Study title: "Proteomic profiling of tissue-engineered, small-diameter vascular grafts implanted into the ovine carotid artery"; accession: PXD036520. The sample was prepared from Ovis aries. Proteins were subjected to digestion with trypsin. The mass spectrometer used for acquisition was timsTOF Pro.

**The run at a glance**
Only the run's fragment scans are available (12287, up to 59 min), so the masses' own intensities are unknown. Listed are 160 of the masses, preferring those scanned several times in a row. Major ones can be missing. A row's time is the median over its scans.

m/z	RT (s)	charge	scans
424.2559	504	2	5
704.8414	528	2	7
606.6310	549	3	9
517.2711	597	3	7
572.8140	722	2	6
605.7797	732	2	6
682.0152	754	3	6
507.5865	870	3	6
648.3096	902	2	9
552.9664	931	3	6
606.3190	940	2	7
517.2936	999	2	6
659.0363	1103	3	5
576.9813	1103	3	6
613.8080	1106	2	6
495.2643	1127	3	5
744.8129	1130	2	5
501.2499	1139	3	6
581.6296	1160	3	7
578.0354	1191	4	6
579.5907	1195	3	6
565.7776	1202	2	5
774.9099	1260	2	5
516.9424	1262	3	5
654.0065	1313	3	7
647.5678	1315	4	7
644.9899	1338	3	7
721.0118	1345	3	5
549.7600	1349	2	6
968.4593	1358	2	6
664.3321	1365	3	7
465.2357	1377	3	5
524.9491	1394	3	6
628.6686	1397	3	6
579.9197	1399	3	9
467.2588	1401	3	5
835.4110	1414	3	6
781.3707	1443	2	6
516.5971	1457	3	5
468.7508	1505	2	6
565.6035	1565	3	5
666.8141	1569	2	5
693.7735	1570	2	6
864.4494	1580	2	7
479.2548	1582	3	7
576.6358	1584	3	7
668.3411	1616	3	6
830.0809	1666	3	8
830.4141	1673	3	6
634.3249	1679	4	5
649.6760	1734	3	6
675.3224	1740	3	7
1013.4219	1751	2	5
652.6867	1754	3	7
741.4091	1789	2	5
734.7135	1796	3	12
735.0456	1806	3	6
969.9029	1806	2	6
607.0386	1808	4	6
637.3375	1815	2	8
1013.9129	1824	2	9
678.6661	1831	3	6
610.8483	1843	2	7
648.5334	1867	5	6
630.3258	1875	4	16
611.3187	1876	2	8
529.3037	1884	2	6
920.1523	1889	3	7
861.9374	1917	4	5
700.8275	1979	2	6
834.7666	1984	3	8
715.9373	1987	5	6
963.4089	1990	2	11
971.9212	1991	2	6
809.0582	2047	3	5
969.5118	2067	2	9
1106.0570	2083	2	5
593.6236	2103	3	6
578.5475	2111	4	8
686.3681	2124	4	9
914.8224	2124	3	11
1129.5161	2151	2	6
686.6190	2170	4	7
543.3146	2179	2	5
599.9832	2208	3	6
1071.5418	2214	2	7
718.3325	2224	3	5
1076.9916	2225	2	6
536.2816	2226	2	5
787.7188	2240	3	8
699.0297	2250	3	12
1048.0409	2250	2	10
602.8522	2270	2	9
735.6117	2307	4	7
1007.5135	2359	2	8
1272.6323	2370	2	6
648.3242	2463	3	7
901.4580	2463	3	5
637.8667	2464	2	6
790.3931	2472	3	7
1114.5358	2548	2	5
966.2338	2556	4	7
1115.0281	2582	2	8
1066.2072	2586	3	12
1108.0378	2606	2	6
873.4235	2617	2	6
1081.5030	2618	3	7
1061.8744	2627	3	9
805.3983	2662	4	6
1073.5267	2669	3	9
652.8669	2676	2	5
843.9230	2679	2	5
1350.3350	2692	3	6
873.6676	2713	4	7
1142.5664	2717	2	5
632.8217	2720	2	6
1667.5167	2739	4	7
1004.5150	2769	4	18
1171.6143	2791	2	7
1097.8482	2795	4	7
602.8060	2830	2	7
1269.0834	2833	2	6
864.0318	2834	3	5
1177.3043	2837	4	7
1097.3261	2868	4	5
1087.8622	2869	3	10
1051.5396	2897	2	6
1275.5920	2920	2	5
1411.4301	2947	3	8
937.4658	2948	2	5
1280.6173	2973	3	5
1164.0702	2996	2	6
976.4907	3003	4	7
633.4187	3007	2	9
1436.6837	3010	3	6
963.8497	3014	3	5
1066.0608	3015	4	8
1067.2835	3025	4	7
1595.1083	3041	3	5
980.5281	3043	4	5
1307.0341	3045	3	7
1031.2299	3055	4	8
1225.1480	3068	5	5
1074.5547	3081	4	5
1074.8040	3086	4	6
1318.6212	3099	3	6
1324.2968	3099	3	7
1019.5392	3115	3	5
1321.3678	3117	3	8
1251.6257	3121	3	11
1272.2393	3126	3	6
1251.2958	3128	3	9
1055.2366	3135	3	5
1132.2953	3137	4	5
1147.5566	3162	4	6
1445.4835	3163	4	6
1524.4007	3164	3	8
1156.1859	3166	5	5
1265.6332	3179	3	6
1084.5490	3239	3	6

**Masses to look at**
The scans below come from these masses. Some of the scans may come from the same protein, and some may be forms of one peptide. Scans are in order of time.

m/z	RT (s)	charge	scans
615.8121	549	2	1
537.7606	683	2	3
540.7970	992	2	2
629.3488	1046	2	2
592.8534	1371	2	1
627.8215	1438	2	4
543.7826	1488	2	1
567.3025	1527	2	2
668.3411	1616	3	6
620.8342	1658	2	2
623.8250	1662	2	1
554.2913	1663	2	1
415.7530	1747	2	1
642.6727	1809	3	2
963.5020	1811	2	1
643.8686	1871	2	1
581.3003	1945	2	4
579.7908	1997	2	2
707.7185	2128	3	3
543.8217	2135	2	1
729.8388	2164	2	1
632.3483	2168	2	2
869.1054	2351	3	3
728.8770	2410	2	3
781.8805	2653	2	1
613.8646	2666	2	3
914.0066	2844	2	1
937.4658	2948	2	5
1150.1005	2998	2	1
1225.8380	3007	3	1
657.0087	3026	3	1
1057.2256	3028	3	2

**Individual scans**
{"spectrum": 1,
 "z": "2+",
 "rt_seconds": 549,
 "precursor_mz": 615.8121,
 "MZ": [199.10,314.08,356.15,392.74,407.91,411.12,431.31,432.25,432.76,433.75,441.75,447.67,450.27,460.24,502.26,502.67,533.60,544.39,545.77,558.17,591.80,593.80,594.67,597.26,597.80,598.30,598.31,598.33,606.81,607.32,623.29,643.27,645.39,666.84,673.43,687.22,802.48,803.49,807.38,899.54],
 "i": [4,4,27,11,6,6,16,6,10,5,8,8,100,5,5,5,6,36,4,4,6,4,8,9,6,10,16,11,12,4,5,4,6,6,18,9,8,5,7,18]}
Annotation: 431.31 = y3 +KKR; 544.39 = y4 +I; 673.43 = y5 +E; 802.48 = y6 +E; 899.54 = y7 +P; 450.27 = y7^2; 687.22 = b6; 392.74 = y6-H2O^2; 441.75 = y7-NH3^2; 314.08 = b3-H2O; 606.81 = precursor-H2O^2; 356.15 = int PEE
Peptide candidates: {"C[Pyro-carbamidomethyl]STPEEIKKR": "favoured"}
From: Destrin, actin depolymerizing factor (DSTN, A0AC11CBU3), if the peptide is right

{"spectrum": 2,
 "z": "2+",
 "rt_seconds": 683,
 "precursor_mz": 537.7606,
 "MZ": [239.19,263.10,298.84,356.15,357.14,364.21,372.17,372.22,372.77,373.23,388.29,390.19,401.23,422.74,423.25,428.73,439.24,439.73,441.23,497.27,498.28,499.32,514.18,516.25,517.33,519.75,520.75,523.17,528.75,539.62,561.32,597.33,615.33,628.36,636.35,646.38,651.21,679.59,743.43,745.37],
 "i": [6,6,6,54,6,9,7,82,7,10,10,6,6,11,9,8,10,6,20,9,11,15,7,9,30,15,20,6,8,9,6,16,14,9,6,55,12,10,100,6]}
Annotation: 388.29 = y3 +IKK; 517.33 = y4 +E; 646.38 = y5 +E; 743.43 = y6 +P; 372.22 = y6^2; 422.74 = y7^2 +T; 499.32 = y4-H2O; 628.36 = y5-H2O; 528.75 = precursor-H2O^2; 356.15 = int PEE; 372.17 = int EEI; 597.33 = int PEEIK
Peptide candidates: {"C[Pyro-carbamidomethyl]STPEEIKK": "favoured"}
From: Destrin, actin depolymerizing factor (DSTN, A0AC11CBU3), if the peptide is right

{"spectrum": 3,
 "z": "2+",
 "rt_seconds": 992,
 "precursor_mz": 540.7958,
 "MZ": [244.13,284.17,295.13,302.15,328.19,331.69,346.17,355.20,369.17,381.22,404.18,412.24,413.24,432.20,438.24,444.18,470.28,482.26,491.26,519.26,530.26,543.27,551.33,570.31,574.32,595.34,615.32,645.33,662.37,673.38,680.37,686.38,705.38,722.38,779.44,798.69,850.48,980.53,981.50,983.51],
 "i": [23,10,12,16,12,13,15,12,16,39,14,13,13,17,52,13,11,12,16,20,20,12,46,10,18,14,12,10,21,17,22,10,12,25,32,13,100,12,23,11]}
Annotation: 284.17 = y2 +HK; 381.22 = y3 +P; 438.24 = y4 +G; 551.33 = y5 +L; 680.37 = y6 +E; 779.44 = y7 +V; 850.48 = y8 +A; 981.50 = y9 +M; 491.26 = y9^2; 302.15 = b3 +VMA; 530.26 = b5 +VE; 662.37 = y6-H2O; 331.69 = y6-H2O^2; 482.26 = y9-H2O^2; 413.24 = int AVEL
Peptide candidates: {"VMAVELGPHK": "secure"}
From: Dicarbonyl and L-xylulose reductase (DCXR, A0AC11CN92)

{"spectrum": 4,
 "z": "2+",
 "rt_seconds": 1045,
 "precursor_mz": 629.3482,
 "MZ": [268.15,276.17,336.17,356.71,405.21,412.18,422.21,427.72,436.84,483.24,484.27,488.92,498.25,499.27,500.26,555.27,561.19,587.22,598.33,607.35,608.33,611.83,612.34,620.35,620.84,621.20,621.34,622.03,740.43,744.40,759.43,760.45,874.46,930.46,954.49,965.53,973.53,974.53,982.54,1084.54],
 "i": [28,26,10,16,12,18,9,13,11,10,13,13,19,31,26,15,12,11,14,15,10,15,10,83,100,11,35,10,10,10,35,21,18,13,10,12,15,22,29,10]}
Annotation: 276.17 = y2 +TR; 405.21 = y3 +E; 759.43 = y6 +QIL; 874.46 = y7 +D; 973.53 = y8 +V; 499.27 = b4; 982.54 = b8; 620.35 = precursor-H2O^2; 620.84 = precursor-NH3^2
Peptide candidates: {"QRVDQILETR": "secure"}
From: Integrin subunit alpha 7 (ITGA7, A0AC11B7T7)

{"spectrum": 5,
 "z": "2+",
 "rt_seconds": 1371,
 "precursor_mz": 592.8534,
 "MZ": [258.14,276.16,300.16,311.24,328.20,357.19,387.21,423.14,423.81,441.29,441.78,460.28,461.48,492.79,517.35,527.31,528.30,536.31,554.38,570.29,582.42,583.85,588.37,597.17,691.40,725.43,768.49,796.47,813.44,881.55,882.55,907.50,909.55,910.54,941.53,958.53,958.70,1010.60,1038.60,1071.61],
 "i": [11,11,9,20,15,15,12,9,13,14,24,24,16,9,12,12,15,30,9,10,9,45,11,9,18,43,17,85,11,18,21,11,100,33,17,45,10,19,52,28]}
Annotation: 276.16 = y2 +EK; 460.28 = y4 +AL; 958.53 = y9; 1071.61 = y10 +L; 536.31 = y10^2; 725.43 = b7; 796.47 = b8 +A; 909.55 = b9 +L; 1038.60 = b10 +E; 258.14 = y2-H2O; 527.31 = y10-H2O^2; 1010.60 = a10; 583.85 = precursor-H2O^2; 300.16 = int DAL
Peptide candidates: {"LLGIRGDALEK": "secure"}
From: Microfibril-associated glycoprotein 4 (JEQ12_002992, A0A836A921)

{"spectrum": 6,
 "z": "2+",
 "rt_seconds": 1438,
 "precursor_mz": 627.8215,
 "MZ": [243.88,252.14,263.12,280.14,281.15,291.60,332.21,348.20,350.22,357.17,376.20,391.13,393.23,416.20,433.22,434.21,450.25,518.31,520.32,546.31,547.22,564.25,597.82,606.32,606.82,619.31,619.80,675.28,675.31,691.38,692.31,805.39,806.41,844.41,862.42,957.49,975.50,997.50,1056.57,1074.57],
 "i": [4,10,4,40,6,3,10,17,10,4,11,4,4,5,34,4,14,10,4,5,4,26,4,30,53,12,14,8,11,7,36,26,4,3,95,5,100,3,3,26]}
Annotation: -
Peptide candidates: not identified

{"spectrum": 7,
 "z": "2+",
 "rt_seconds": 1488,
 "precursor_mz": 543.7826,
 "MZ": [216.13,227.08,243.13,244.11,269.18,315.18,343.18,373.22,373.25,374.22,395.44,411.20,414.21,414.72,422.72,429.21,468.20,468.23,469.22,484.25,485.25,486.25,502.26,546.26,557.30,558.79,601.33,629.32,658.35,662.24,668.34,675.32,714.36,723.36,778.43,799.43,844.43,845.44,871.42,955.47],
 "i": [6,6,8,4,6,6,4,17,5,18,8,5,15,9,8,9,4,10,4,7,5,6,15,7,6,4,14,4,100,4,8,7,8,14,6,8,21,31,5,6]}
Annotation: 373.22 = y3 +PTR; 502.26 = y4 +E; 601.33 = y5 +V; 658.35 = y6 +G; 844.43 = y7 +W; 422.72 = y7^2; 243.13 = b2 +EI; 429.21 = b3 +W; 484.25 = y4-H2O; 414.21 = y7-NH3^2; 411.20 = b3-H2O; 468.23 = b4-H2O; 244.11 = int WG; 343.18 = int WGV
Peptide candidates: {"EIWGVEPTR": "secure"}
From: Glycogen phosphorylase, muscle form (PYGM, O18751)

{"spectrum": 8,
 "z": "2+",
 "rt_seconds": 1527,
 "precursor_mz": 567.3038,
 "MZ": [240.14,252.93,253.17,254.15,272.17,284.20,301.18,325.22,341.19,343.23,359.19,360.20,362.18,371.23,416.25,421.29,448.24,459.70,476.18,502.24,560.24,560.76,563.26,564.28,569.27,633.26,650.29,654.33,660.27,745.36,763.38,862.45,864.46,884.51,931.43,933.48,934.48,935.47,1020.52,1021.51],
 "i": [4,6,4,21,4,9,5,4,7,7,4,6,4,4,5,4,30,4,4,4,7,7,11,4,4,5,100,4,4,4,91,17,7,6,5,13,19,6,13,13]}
Annotation: 448.24 = y3 +C[Carbamidomethyl]IR; 563.26 = y4 +D; 650.29 = y5 +S; 763.38 = y6 +L; 862.45 = y7 +V; 933.48 = y8 +A; 1020.52 = y9 +S; 272.17 = b3 +LSA; 371.23 = b4 +V; 633.26 = y5-NH3; 745.36 = y6-H2O; 502.24 = y9-NH3^2; 254.15 = b3-H2O; 343.23 = a4; 476.18 = int LSDC[Carbamidomethyl]
Peptide candidates: {"LSAVLSDC[Carbamidomethyl]IR": "secure"}
From: Niban 1/2/3 domain-containing protein (JEQ12_003950, A0A836CXC7)

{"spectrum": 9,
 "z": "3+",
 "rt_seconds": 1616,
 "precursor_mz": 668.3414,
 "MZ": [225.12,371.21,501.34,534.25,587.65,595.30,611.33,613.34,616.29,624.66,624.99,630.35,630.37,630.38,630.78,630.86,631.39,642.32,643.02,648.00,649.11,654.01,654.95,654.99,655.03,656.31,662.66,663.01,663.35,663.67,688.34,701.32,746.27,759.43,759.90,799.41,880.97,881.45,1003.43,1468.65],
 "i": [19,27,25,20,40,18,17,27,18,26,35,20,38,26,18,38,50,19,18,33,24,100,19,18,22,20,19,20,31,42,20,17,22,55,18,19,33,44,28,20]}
Annotation: 501.34 = y4; 630.38 = y5 +E; 630.35 = y10^2; 880.97 = y14^2; 371.21 = b3 +[Carbamyl]-AQK; 613.34 = y5-NH3; 662.66 = precursor-NH3^3
Peptide candidates: {"[Carbamyl]-AQKDEEKMEIQEIQLK": "outside chance"}
From: Tropomyosin alpha-1 chain (JEQ12_018195, A0A6P3TI22), if the peptide is right

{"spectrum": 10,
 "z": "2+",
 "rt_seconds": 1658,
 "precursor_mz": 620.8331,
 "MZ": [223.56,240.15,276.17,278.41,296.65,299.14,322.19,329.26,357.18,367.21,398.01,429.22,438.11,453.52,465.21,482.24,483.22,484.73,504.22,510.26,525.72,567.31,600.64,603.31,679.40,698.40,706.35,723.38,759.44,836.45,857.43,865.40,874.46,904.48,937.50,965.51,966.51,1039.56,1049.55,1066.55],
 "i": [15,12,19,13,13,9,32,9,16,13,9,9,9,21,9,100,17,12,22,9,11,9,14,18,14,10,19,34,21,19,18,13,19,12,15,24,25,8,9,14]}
Compared with scan 4, this peptide measures about 17.03 Da lighter. The peaks in common include that scan's y2, y6 and y7. Moved by the same mass: scan 4's b4 to 482.24, b8 to 965.51.
Annotation: 276.17 = y2 +TR; 759.44 = y6; 874.46 = y7 +D; 367.21 = b3 +[Gln->pyro-Glu]-QRV; 482.24 = b4 +D; 723.38 = b6 +QI; 836.45 = b7 +L; 965.51 = b8 +E; 1066.55 = b9 +T; 857.43 = y7-NH3; 429.22 = y7-NH3^2; 465.21 = b4-NH3; 296.65 = b5-H2O^2; 706.35 = b6-NH3; 240.15 = a2; 357.18 = int DQI; 966.51 = b8 13C
Peptide candidates: {"[Gln->pyro-Glu]-QRVDQILETR": "secure"}
From: Integrin subunit alpha 7 (ITGA7, A0AC11B7T7)

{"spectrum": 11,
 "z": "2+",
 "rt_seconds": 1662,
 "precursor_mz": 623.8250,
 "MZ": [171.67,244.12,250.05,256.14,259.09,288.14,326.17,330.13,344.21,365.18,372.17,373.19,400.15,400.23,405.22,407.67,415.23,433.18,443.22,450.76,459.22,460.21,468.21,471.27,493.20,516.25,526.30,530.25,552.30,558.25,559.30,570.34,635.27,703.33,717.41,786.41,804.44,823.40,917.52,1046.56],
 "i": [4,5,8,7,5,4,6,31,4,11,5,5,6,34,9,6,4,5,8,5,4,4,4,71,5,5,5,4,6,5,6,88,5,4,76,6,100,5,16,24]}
Annotation: 400.23 = y4; 471.27 = y5 +A; 570.34 = y6 +V; 717.41 = y7 +F; 804.44 = y8 +S; 917.52 = y9 +L; 1046.56 = y10 +E; 330.13 = b3 +AEE; 443.22 = b4 +L; 530.25 = b5 +S; 786.41 = y8-H2O; 259.09 = int EE; 372.17 = int EEL
Peptide candidates: {"AEELSFVAGAPR": "secure"}
From: Integrin subunit alpha 7 (ITGA7, A0AC11B7T7)

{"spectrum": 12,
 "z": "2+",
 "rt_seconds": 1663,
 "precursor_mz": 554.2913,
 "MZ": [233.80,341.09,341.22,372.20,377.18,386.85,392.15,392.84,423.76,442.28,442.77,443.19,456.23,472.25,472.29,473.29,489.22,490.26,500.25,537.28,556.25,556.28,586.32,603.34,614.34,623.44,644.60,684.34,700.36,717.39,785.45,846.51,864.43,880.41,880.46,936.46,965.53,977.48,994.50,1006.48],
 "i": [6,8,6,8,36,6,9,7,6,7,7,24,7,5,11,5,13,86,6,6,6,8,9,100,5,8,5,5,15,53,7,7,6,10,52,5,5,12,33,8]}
Annotation: 377.18 = y3 +SDR; 490.26 = y4 +L; 603.34 = y5 +L; 717.39 = y6 +N; 880.46 = y7 +Y; 994.50 = y8 +N; 472.25 = y4-H2O; 586.32 = y5-NH3; 700.36 = y6-NH3; 977.48 = y8-NH3
Peptide candidates: {"LNYNLLSDR": "secure"}
From: LRRNT domain-containing protein (JEQ12_003477, A0A835ZZ17)

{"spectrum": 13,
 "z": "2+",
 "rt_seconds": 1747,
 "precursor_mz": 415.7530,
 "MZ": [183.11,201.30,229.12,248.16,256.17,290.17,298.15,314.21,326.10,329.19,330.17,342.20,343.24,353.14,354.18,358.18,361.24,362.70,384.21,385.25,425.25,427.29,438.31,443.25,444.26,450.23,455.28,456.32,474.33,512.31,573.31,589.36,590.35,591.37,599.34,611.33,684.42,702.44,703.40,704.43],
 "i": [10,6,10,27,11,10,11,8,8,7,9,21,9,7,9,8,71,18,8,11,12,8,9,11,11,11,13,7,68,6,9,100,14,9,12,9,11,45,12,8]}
Annotation: 248.16 = y2 +TK; 361.24 = y3 +L; 474.33 = y4 +I; 589.36 = y5 +D; 702.44 = y6 +L; 343.24 = y3-H2O; 456.32 = y4-H2O; 684.42 = y6-H2O; 229.12 = int LD; 342.20 = int LDI; 443.25 = int DILT
Peptide candidates: {"GALDILTK": "secure"}
From: Dicarbonyl and L-xylulose reductase (DCXR, A0AC11CN92)

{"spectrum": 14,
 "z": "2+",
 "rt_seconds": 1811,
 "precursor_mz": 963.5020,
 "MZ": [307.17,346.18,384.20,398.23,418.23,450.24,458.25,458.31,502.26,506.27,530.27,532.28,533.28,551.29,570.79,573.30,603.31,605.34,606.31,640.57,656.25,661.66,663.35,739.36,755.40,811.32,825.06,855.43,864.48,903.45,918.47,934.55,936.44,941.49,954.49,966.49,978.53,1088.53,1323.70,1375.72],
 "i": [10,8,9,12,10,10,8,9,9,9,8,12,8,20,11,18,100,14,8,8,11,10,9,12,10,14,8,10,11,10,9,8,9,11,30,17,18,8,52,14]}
Annotation: 450.24 = y4; 551.29 = y5 +T; 864.48 = y8 +ITV; 978.53 = y9 +N; 1323.70 = y12 +PTF; 418.23 = b4; 603.31 = b7 +GGA; 1375.72 = b14; 533.28 = y5-H2O; 954.49 = precursor-H2O^2; 346.18 = int PTF
Peptide candidates: {"TKSTGGAPTFNITVTMTAK": "probable"}
From: Uncharacterized protein (PFN1, A0AC11CUQ5)

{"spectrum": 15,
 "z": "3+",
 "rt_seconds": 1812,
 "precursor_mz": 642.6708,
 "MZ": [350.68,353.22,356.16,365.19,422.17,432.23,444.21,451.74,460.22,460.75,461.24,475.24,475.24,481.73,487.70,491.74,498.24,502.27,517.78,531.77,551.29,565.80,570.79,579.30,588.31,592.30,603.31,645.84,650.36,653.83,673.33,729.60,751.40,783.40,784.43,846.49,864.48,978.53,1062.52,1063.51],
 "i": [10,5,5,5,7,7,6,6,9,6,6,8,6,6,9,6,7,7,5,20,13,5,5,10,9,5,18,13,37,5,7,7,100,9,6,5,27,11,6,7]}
Same neutral mass as scan 14, in a different charge state and at about the same time. The peaks in common include scan 14's b7, y5, y8 and y9.
Annotation: 551.29 = y5; 650.36 = y6 +V; 751.40 = y7 +T; 864.48 = y8 +I; 978.53 = y9 +N; 603.31 = b7; 350.68 = b8^2 +P; 1062.52 = b11 +TFN; 531.77 = b11^2; 588.31 = b12^2 +I; 432.23 = y4-H2O; 653.83 = y12-NH3^2; 783.40 = b9-H2O; 579.30 = b12-H2O^2; 460.22 = int PTFN; 1063.51 = b11 13C
Peptide candidates: {"TKSTGGAPTFNITVTMTAK": "probable"}
From: Uncharacterized protein (PFN1, A0AC11CUQ5)

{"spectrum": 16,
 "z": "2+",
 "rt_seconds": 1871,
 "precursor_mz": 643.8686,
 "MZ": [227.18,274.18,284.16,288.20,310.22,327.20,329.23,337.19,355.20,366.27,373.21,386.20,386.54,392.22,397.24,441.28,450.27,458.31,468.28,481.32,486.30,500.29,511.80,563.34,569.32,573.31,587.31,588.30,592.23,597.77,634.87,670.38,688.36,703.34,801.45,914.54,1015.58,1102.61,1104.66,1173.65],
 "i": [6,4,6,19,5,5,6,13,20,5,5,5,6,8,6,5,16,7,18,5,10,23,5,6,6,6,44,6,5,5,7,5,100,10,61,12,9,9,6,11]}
Annotation: 288.20 = y2 +LR; 500.29 = y4 +PD; 587.31 = y5 +S; 688.36 = y6 +T; 801.45 = y7 +L; 914.54 = y8 +I; 1015.58 = y9 +T; 1102.61 = y10 +S; 1173.65 = y11 +A; 373.21 = b4; 486.30 = b5 +I; 386.20 = y3-NH3; 392.22 = y7-H2O^2; 355.20 = b4-H2O; 468.28 = b5-H2O; 634.87 = precursor-H2O^2
Peptide candidates: {"IASTILTSPDLR": "secure"}
From: Glutamic-oxaloacetic transaminase 2 (GOT2, A0AC11BLC2)

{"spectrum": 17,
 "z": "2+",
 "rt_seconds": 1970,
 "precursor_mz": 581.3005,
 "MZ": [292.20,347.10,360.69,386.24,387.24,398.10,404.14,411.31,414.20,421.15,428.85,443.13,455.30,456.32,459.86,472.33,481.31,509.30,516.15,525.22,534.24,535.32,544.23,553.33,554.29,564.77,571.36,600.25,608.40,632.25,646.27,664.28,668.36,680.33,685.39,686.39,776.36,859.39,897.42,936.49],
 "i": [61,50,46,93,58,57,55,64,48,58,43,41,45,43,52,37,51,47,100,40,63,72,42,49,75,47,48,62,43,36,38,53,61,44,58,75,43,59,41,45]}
Annotation: -
Peptide candidates: no reliable match

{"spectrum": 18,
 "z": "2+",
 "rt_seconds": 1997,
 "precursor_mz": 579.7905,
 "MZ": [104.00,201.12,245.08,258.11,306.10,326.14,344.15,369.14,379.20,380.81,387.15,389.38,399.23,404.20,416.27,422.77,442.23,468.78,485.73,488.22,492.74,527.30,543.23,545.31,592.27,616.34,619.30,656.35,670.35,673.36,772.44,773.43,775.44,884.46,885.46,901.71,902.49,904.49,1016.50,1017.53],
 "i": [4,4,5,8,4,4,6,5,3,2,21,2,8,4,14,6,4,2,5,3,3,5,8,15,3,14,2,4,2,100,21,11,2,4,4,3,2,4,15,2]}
Annotation: 416.27 = y4; 545.31 = y5 +E; 616.34 = y6 +A; 673.36 = y7 +G; 772.44 = y8 +V; 258.11 = b3 +GEA; 387.15 = b4 +E; 543.23 = b6 +VG; 399.23 = y4-NH3; 527.30 = y5-H2O; 884.46 = y9-NH3; 442.23 = y9-H2O^2; 369.14 = b4-H2O; 885.46 = y9-NH3 13C
Peptide candidates: {"GEAEVGAEALGR": "secure"}
From: Transcription factor 7 (TCF7, A0AC11CC91)

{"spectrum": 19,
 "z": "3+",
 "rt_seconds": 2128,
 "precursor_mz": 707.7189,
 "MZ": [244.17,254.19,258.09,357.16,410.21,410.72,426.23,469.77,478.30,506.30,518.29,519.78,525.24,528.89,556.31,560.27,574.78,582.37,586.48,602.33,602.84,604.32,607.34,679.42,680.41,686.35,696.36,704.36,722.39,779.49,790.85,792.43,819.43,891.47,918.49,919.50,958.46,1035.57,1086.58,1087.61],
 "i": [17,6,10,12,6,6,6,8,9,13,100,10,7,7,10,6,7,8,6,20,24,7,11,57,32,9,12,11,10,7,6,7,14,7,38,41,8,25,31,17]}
Annotation: 244.17 = y2 +PK; 679.42 = y6; 469.77 = y8^2 +C[Carbamidomethyl]V; 1035.57 = y9 +P; 518.29 = y9^2; 602.33 = y11^2 +PA; 506.30 = b4; 607.34 = b5 +T; 722.39 = b6 +D; 819.43 = b7 +P; 410.21 = b7^2; 918.49 = b8 +V; 1086.58 = b10 +PA; 704.36 = b6-H2O; 478.30 = a4; 258.09 = int PC[Carbamidomethyl]; 357.16 = int PC[Carbamidomethyl]V; 919.50 = b8 13C
Peptide candidates: {"KTYITDPVPAPC[Carbamidomethyl]VPPLQPK": "secure"}
From: LIM domain containing preferred translocation partner in lipoma (LPP, A0AC11CLU6)

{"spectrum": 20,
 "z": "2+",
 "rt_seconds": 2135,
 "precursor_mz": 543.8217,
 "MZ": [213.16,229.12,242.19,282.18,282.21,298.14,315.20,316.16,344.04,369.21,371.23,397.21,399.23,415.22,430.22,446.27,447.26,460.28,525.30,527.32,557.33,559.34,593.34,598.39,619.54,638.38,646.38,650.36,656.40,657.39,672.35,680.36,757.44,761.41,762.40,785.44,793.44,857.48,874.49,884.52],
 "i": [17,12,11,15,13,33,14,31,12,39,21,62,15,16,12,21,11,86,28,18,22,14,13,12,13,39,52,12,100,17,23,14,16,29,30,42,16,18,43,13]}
Annotation: 460.28 = y4; 559.34 = y5 +V; 646.38 = y6 +S; 761.41 = y7 +D; 874.49 = y8 +L; 213.16 = b2 +LV; 315.20 = int SVK; 371.23 = int KLE; 415.22 = int VLDS
Peptide candidates: {"LVLDSVKLEA": "secure"}
From: Tubulin folding cofactor A (TBCA, A0AC11EDM4)

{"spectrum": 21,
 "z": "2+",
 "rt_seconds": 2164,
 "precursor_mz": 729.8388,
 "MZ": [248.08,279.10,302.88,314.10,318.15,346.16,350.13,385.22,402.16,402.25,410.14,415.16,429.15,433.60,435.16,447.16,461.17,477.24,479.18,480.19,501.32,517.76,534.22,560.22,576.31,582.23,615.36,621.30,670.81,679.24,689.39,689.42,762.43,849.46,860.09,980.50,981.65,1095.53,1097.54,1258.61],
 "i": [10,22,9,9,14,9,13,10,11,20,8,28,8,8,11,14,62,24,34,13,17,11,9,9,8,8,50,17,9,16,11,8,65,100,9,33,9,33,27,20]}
Annotation: 402.25 = y3 +NLR; 501.32 = y4 +V; 615.36 = y5 +N; 762.43 = y6 +F; 849.46 = y7 +S; 980.50 = y8 +M; 1095.53 = y9 +D; 1258.61 = y10 +Y; 479.18 = b4; 385.22 = y3-NH3; 461.17 = b4-H2O; 679.24 = b6-H2O; 279.10 = int YD; 350.13 = int AYD; 410.14 = int YDM
Peptide candidates: {"EAYDMSFNVNLR": "secure"}
From: Dicarbonyl and L-xylulose reductase (DCXR, A0AC11CN92)

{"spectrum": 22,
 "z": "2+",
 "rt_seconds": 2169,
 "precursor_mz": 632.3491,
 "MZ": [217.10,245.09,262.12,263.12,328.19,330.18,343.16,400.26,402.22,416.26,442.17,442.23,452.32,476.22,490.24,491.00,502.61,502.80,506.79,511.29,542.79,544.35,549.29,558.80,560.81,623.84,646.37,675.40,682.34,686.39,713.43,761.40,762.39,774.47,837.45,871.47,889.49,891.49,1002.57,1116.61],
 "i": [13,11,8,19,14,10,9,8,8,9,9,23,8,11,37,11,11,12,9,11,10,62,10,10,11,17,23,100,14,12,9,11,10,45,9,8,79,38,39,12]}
Annotation: 544.35 = y5; 675.40 = y6 +M; 774.47 = y7 +V; 889.49 = y8 +D; 1002.57 = y9 +L; 1116.61 = y10 +N; 558.80 = y10^2; 262.12 = b2 +FN; 490.24 = b4 +LD; 871.47 = y8-H2O; 245.09 = b2-NH3; 623.84 = precursor-NH3^2; 328.19 = int LDV; 343.16 = int NLD; 442.23 = int NLDV
Peptide candidates: {"FNLDVMGALRK": "secure"}
From: Integrin subunit alpha 7 (ITGA7, A0AC11B7T7)

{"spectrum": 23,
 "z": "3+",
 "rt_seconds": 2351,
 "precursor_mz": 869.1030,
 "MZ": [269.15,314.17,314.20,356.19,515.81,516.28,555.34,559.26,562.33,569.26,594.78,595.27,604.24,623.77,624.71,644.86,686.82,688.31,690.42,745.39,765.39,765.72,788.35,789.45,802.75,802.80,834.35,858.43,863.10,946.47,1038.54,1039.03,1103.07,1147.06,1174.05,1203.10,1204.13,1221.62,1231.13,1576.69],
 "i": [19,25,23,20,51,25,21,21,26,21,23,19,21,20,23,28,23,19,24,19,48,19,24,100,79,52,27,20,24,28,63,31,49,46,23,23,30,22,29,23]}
Annotation: 789.45 = y7; 515.81 = y9^2 +LK; 644.86 = y11^2 +EE; 1038.54 = y18^2; 1103.07 = y19^2 +E; 1203.10 = y21^2 +LS; 314.17 = b3 +AEL; 594.78 = b11^2; 788.35 = b14^2 +EEE; 569.26 = b6-H2O; 863.10 = precursor-H2O^3
Peptide candidates: {"AELSEGKC[Carbamidomethyl]AELEEELKTVTNNLK": "probable"}
From: Tropomyosin alpha-1 chain (JEQ12_018195, A0A6P3TI22)

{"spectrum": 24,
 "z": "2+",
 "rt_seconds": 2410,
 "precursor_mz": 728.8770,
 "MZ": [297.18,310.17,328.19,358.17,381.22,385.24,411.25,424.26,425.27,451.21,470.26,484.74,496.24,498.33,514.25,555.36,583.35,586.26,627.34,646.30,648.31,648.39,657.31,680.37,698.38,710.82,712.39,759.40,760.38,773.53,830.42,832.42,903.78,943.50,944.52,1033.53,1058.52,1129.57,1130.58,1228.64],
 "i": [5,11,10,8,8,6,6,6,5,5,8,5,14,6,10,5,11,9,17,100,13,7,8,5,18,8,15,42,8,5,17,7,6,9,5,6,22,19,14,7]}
Annotation: 646.30 = y6; 759.40 = y7 +L; 830.42 = y8 +A; 943.50 = y9 +L; 1058.52 = y10 +D; 1129.57 = y11 +A; 1228.64 = y12 +V; 328.19 = b3 +EVV; 514.25 = b5 +AD; 627.34 = b6 +L; 698.38 = b7 +A; 310.17 = b3-H2O; 381.22 = b4-H2O; 496.24 = b5-H2O; 680.37 = b7-H2O
Peptide candidates: {"EVVADLALPMADGR": "secure"}
From: Prostaglandin I2 synthase (PTGIS, A0AC11CZU5)

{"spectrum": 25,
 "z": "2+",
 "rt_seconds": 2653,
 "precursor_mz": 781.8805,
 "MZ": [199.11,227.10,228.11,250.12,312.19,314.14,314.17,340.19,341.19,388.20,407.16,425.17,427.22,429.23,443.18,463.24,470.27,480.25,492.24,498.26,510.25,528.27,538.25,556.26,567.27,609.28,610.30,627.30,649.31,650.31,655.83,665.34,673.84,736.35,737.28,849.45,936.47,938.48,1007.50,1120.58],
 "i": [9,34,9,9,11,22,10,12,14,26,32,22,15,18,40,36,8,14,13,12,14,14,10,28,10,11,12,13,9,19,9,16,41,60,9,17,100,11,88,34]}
Annotation: 463.24 = y4; 649.31 = y5 +W; 736.35 = y6 +S; 936.47 = y8 +SL; 1007.50 = y9 +A; 1120.58 = y10 +I; 673.84 = y12^2 +PE; 314.14 = b3 +[Acetyl]-SSP; 443.18 = b4 +E; 556.26 = b5 +I; 627.30 = b6 +A; 388.20 = y3-H2O; 665.34 = y12-NH3^2; 425.17 = b4-H2O; 538.25 = b5-H2O; 609.28 = b6-H2O; 528.27 = a5; 199.11 = int PE-CO; 227.10 = int PE; 314.17 = int EIA; 340.19 = int PEI; 498.26 = int PEIAS
Peptide candidates: {"[Acetyl]-SSPEIASLSWGQMK": "secure"}
From: Adiposis associated Mth938 domain containing (AAMDC, A0AC11DKT5)

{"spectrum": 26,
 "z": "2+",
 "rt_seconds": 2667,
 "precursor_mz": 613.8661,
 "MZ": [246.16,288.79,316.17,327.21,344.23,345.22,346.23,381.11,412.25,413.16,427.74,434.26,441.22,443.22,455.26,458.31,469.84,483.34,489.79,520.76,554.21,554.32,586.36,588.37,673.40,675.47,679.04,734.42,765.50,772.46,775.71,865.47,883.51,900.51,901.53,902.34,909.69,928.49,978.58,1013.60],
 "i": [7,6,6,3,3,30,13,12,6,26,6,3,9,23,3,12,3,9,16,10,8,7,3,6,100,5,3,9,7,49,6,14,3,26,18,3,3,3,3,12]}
Annotation: 246.16 = y2 +AR; 458.31 = y4 +IV; 586.36 = y5 +Q; 673.40 = y6 +S; 772.46 = y7 +V; 900.51 = y8 +Q; 1013.60 = y9 +I; 327.21 = b3 +[Carbamyl]-AVI; 455.26 = b4 +Q; 554.32 = b5 +V; 883.51 = y8-NH3; 865.47 = b8-NH3; 412.25 = int QIVA; 443.22 = int QVSQ
Peptide candidates: {"[Carbamyl]-AVIQVSQIVAR": "favoured"}
From: Dicarbonyl and L-xylulose reductase (DCXR, A0AC11CN92), if the peptide is right

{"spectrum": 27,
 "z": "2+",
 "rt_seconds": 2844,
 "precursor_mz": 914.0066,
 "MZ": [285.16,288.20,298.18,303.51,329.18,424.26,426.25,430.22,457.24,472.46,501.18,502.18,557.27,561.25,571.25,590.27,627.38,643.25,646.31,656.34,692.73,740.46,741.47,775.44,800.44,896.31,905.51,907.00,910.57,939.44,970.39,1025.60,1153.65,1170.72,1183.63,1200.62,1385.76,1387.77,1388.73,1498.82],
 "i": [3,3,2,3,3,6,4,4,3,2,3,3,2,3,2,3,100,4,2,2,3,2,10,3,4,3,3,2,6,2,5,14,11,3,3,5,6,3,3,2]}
Annotation: 288.20 = y2 +IR; 627.38 = y5 +PLE; 740.46 = y6 +I; 910.57 = y8 +GL; 1025.60 = y9 +D; 1153.65 = y10 +Q; 1385.76 = y12 +TM; 1498.82 = y13 +L; 800.44 = y14^2 +T; 329.18 = b3 +VQT; 1200.62 = b11; 424.26 = b4-H2O; 656.34 = b6-H2O; 905.51 = precursor-NH3^2
Peptide candidates: {"VQTLTMQDGLIPLEIR": "secure"}
From: Selenium binding protein 1 (SELENBP1, A0AC11EF43)

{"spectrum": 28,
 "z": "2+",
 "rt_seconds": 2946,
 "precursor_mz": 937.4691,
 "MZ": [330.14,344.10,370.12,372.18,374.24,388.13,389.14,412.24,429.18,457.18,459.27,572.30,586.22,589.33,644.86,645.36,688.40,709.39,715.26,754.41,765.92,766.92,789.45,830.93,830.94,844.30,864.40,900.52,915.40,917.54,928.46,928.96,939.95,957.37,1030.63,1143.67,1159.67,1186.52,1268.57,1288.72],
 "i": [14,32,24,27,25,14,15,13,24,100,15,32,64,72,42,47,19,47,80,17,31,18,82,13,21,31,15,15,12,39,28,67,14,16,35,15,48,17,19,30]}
Annotation: 374.24 = y3 +NLK; 589.33 = y5 +TN; 688.40 = y6 +V; 789.45 = y7 +T; 917.54 = y8 +K; 459.27 = y8^2; 1030.63 = y9 +L; 1159.67 = y10 +E; 1288.72 = y11 +E; 644.86 = y11^2; 709.39 = y12^2 +E; 765.92 = y13^2 +L; 344.10 = b3 +C[Pyro-carbamidomethyl]AE; 457.18 = b4 +L; 586.22 = b5 +E; 715.26 = b6 +E; 844.30 = b7 +E; 1186.52 = b10 +LKT; 572.30 = y5-NH3; 900.52 = y8-NH3; 1268.57 = b11-NH3; 429.18 = a4; 928.46 = precursor-H2O^2; 928.96 = precursor-NH3^2; 330.14 = int TNN; 372.18 = int ELE; 645.36 = y11^2 13C
Peptide candidates: {"C[Pyro-carbamidomethyl]AELEEELKTVTNNLK": "favoured"}
From: Tropomyosin alpha-1 chain (JEQ12_018195, A0A6P3TI22), if the peptide is right

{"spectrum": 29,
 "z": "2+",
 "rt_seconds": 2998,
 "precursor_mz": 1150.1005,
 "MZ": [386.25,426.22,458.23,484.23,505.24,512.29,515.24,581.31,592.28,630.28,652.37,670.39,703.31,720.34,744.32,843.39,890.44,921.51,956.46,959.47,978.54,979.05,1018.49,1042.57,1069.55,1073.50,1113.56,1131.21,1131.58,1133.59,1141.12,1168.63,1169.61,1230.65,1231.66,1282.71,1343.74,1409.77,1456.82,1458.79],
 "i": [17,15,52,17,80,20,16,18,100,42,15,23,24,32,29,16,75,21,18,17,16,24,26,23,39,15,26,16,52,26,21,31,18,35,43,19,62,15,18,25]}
Annotation: 505.24 = y4; 592.28 = y5 +S; 720.34 = y6 +Q; 890.44 = y8 +GL; 1018.49 = y9 +Q; 1131.58 = y10 +L; 1230.65 = y11 +V; 1343.74 = y12 +L; 1456.82 = y13 +L; 1042.57 = y20^2; 458.23 = b4; 515.24 = b5 +G; 630.28 = b6 +D; 744.32 = b8 +GG; 843.39 = b9 +V; 956.46 = b10 +L; 1069.55 = b11 +L; 1168.63 = b12 +V; 1409.77 = b14 +LQ; 703.31 = y6-NH3; 1113.56 = y10-H2O; 1231.66 = y11 13C
Peptide candidates: {"TNELGDGGVLLVLQGLQSPTC[Carbamidomethyl]K": "secure"}
From: Ribonuclease/angiogenin inhibitor 1 (RNH1, A0AC11CXZ0)

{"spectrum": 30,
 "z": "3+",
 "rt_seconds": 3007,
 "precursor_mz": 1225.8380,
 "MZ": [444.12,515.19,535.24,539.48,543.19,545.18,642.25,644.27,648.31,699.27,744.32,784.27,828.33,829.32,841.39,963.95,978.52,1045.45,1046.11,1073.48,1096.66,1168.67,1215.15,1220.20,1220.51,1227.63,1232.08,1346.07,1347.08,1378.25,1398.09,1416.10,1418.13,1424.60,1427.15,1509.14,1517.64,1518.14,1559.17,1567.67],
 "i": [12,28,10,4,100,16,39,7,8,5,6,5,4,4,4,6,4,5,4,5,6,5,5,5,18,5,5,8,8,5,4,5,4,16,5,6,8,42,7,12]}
Annotation: 535.24 = y4; 648.31 = y5 +I; 963.95 = y15^2; 1424.60 = y24^2; 1517.64 = y26^2 +GE; 444.12 = b4; 543.19 = b5 +V; 642.25 = b6 +V; 699.27 = b7 +G; 828.33 = b8 +E; 1416.10 = y24-NH3^2; 1509.14 = y26-NH3^2; 515.19 = a5
Peptide candidates: {"C[Carbamidomethyl]GEN[Ammonia-loss]VVGEGTGC[Carbamidomethyl]TAMDQVFHVDC[Carbamidomethyl]FTC[Carbamidomethyl]IIC[Carbamidomethyl]NNK": "outside chance"}
From: LIM domain containing preferred translocation partner in lipoma (LPP, A0AC11CLU6), if the peptide is right

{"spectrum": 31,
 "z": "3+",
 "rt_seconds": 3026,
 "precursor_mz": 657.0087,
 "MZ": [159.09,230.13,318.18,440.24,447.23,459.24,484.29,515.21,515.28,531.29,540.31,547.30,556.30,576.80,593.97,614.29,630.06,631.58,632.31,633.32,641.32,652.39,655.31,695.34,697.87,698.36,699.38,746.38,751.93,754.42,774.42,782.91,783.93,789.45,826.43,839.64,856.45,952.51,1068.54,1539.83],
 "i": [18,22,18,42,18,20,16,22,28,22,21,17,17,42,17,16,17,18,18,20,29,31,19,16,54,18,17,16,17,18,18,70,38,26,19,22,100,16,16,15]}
Annotation: 440.24 = y3 +QHR; 652.39 = y5 +LV; 789.45 = y6 +H; 952.51 = y7 +Y; 576.80 = y9^2 +EA; 641.32 = y10^2 +E; 697.87 = y11^2 +L; 782.91 = y13^2 +GL; 856.45 = y14^2 +F; 318.18 = y5-NH3^2; 632.31 = y10-H2O^2; 774.42 = y13-NH3^2; 159.09 = immonium W
Peptide candidates: {"AWFGLLEEAYHLVQHR": "secure"}
From: Niban 1/2/3 domain-containing protein (JEQ12_003950, A0A836CXC7)

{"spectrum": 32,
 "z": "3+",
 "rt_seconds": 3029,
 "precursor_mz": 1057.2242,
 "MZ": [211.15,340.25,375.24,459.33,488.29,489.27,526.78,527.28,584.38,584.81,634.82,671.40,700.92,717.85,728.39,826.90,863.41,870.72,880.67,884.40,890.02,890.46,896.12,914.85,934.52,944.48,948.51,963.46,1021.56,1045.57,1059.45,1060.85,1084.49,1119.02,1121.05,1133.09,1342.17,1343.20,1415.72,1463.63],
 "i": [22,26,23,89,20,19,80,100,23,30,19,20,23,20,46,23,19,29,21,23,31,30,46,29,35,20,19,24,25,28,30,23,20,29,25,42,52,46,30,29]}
Annotation: 526.78 = y8^2; 634.82 = y10^2 +TD; 1342.17 = y22^2; 1415.72 = y23^2 +F; 340.25 = b3 +LLL; 584.38 = b5 +FP; 527.28 = y8^2 13C
Peptide candidates: {"LLLFPFLSPQKDPEIYTDPEVFKYNR": "uncertain"}
From: Prostaglandin I2 synthase (PTGIS, A0AC11CZU5), if the peptide is right

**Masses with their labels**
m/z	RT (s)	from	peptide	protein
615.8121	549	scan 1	C[Pyro-carbamidomethyl]STPEEIKKR (uncertain)	DSTN, if the peptide is right
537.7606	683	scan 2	C[Pyro-carbamidomethyl]STPEEIKK (uncertain)	DSTN, if the peptide is right
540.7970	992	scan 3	VMAVELGPHK	DCXR
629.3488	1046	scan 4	QRVDQILETR	ITGA7
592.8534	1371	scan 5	LLGIRGDALEK	Microfibril-associated glycoprotein 4 (A0A836A921)
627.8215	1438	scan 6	unlabelled	-
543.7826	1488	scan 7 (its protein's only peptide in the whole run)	EIWGVEPTR	PYGM (rests on one peptide)
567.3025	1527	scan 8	LSAVLSDC[Carbamidomethyl]IR	Niban 1/2/3 domain-containing protein (A0A836CXC7)
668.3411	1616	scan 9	[Carbamyl]-AQKDEEKMEIQEIQLK (only a guess)	Tropomyosin alpha-1 chain (A0A6P3TI22), if the peptide is right
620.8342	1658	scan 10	[Gln->pyro-Glu]-QRVDQILETR	ITGA7
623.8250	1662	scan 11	AEELSFVAGAPR	ITGA7
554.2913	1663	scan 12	LNYNLLSDR	LRRNT domain-containing protein (A0A835ZZ17)
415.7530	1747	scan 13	GALDILTK	DCXR
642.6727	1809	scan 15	TKSTGGAPTFNITVTMTAK	PFN1
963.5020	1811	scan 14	TKSTGGAPTFNITVTMTAK	PFN1
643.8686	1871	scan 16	IASTILTSPDLR	GOT2
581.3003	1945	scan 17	unlabelled	-
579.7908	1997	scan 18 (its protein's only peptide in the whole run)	GEAEVGAEALGR	TCF7 (rests on one peptide)
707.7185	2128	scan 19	KTYITDPVPAPC[Carbamidomethyl]VPPLQPK	LPP
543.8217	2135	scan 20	LVLDSVKLEA	TBCA
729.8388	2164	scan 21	EAYDMSFNVNLR	DCXR
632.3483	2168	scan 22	FNLDVMGALRK	ITGA7
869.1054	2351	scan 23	AELSEGKC[Carbamidomethyl]AELEEELKTVTNNLK	Tropomyosin alpha-1 chain (A0A6P3TI22)
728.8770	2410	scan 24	EVVADLALPMADGR	PTGIS
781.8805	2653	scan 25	[Acetyl]-SSPEIASLSWGQMK	AAMDC
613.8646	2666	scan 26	[Carbamyl]-AVIQVSQIVAR (uncertain)	DCXR, if the peptide is right
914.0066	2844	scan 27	VQTLTMQDGLIPLEIR	SELENBP1
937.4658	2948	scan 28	C[Pyro-carbamidomethyl]AELEEELKTVTNNLK (uncertain)	Tropomyosin alpha-1 chain (A0A6P3TI22), if the peptide is right
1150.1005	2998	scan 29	TNELGDGGVLLVLQGLQSPTC[Carbamidomethyl]K	RNH1
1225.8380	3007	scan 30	C[Carbamidomethyl]GEN[Ammonia-loss]VVGEGTGC[Carbamidomethyl]TAMDQVFHVDC[Carbamidomethyl]FTC[Carbamidomethyl]IIC[Carbamidomethyl]NNK (only a guess)	LPP, if the peptide is right
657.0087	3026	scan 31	AWFGLLEEAYHLVQHR	Niban 1/2/3 domain-containing protein (A0A836CXC7)
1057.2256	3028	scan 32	LLLFPFLSPQKDPEIYTDPEVFKYNR (uncertain)	PTGIS, if the peptide is right

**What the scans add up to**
- Scans 3, 13 and 21: 3 peptides of Dicarbonyl and L-xylulose reductase (DCXR, A0AC11CN92). These scans cover residues 217-228 and 273-290 of its 363 residues. Scan 26 may belong here too.
- Scans 4, 10, 11 and 22: 3 peptides of Integrin subunit alpha 7 (ITGA7, A0AC11B7T7). These scans cover residues 34-44, 148-157 and 280-291 of its 1122 residues.
- Scans 8 and 31: 2 peptides of Niban 1/2/3 domain-containing protein (JEQ12_003950, A0A836CXC7). These scans cover residues 329-338 and 413-428 of its 1071 residues.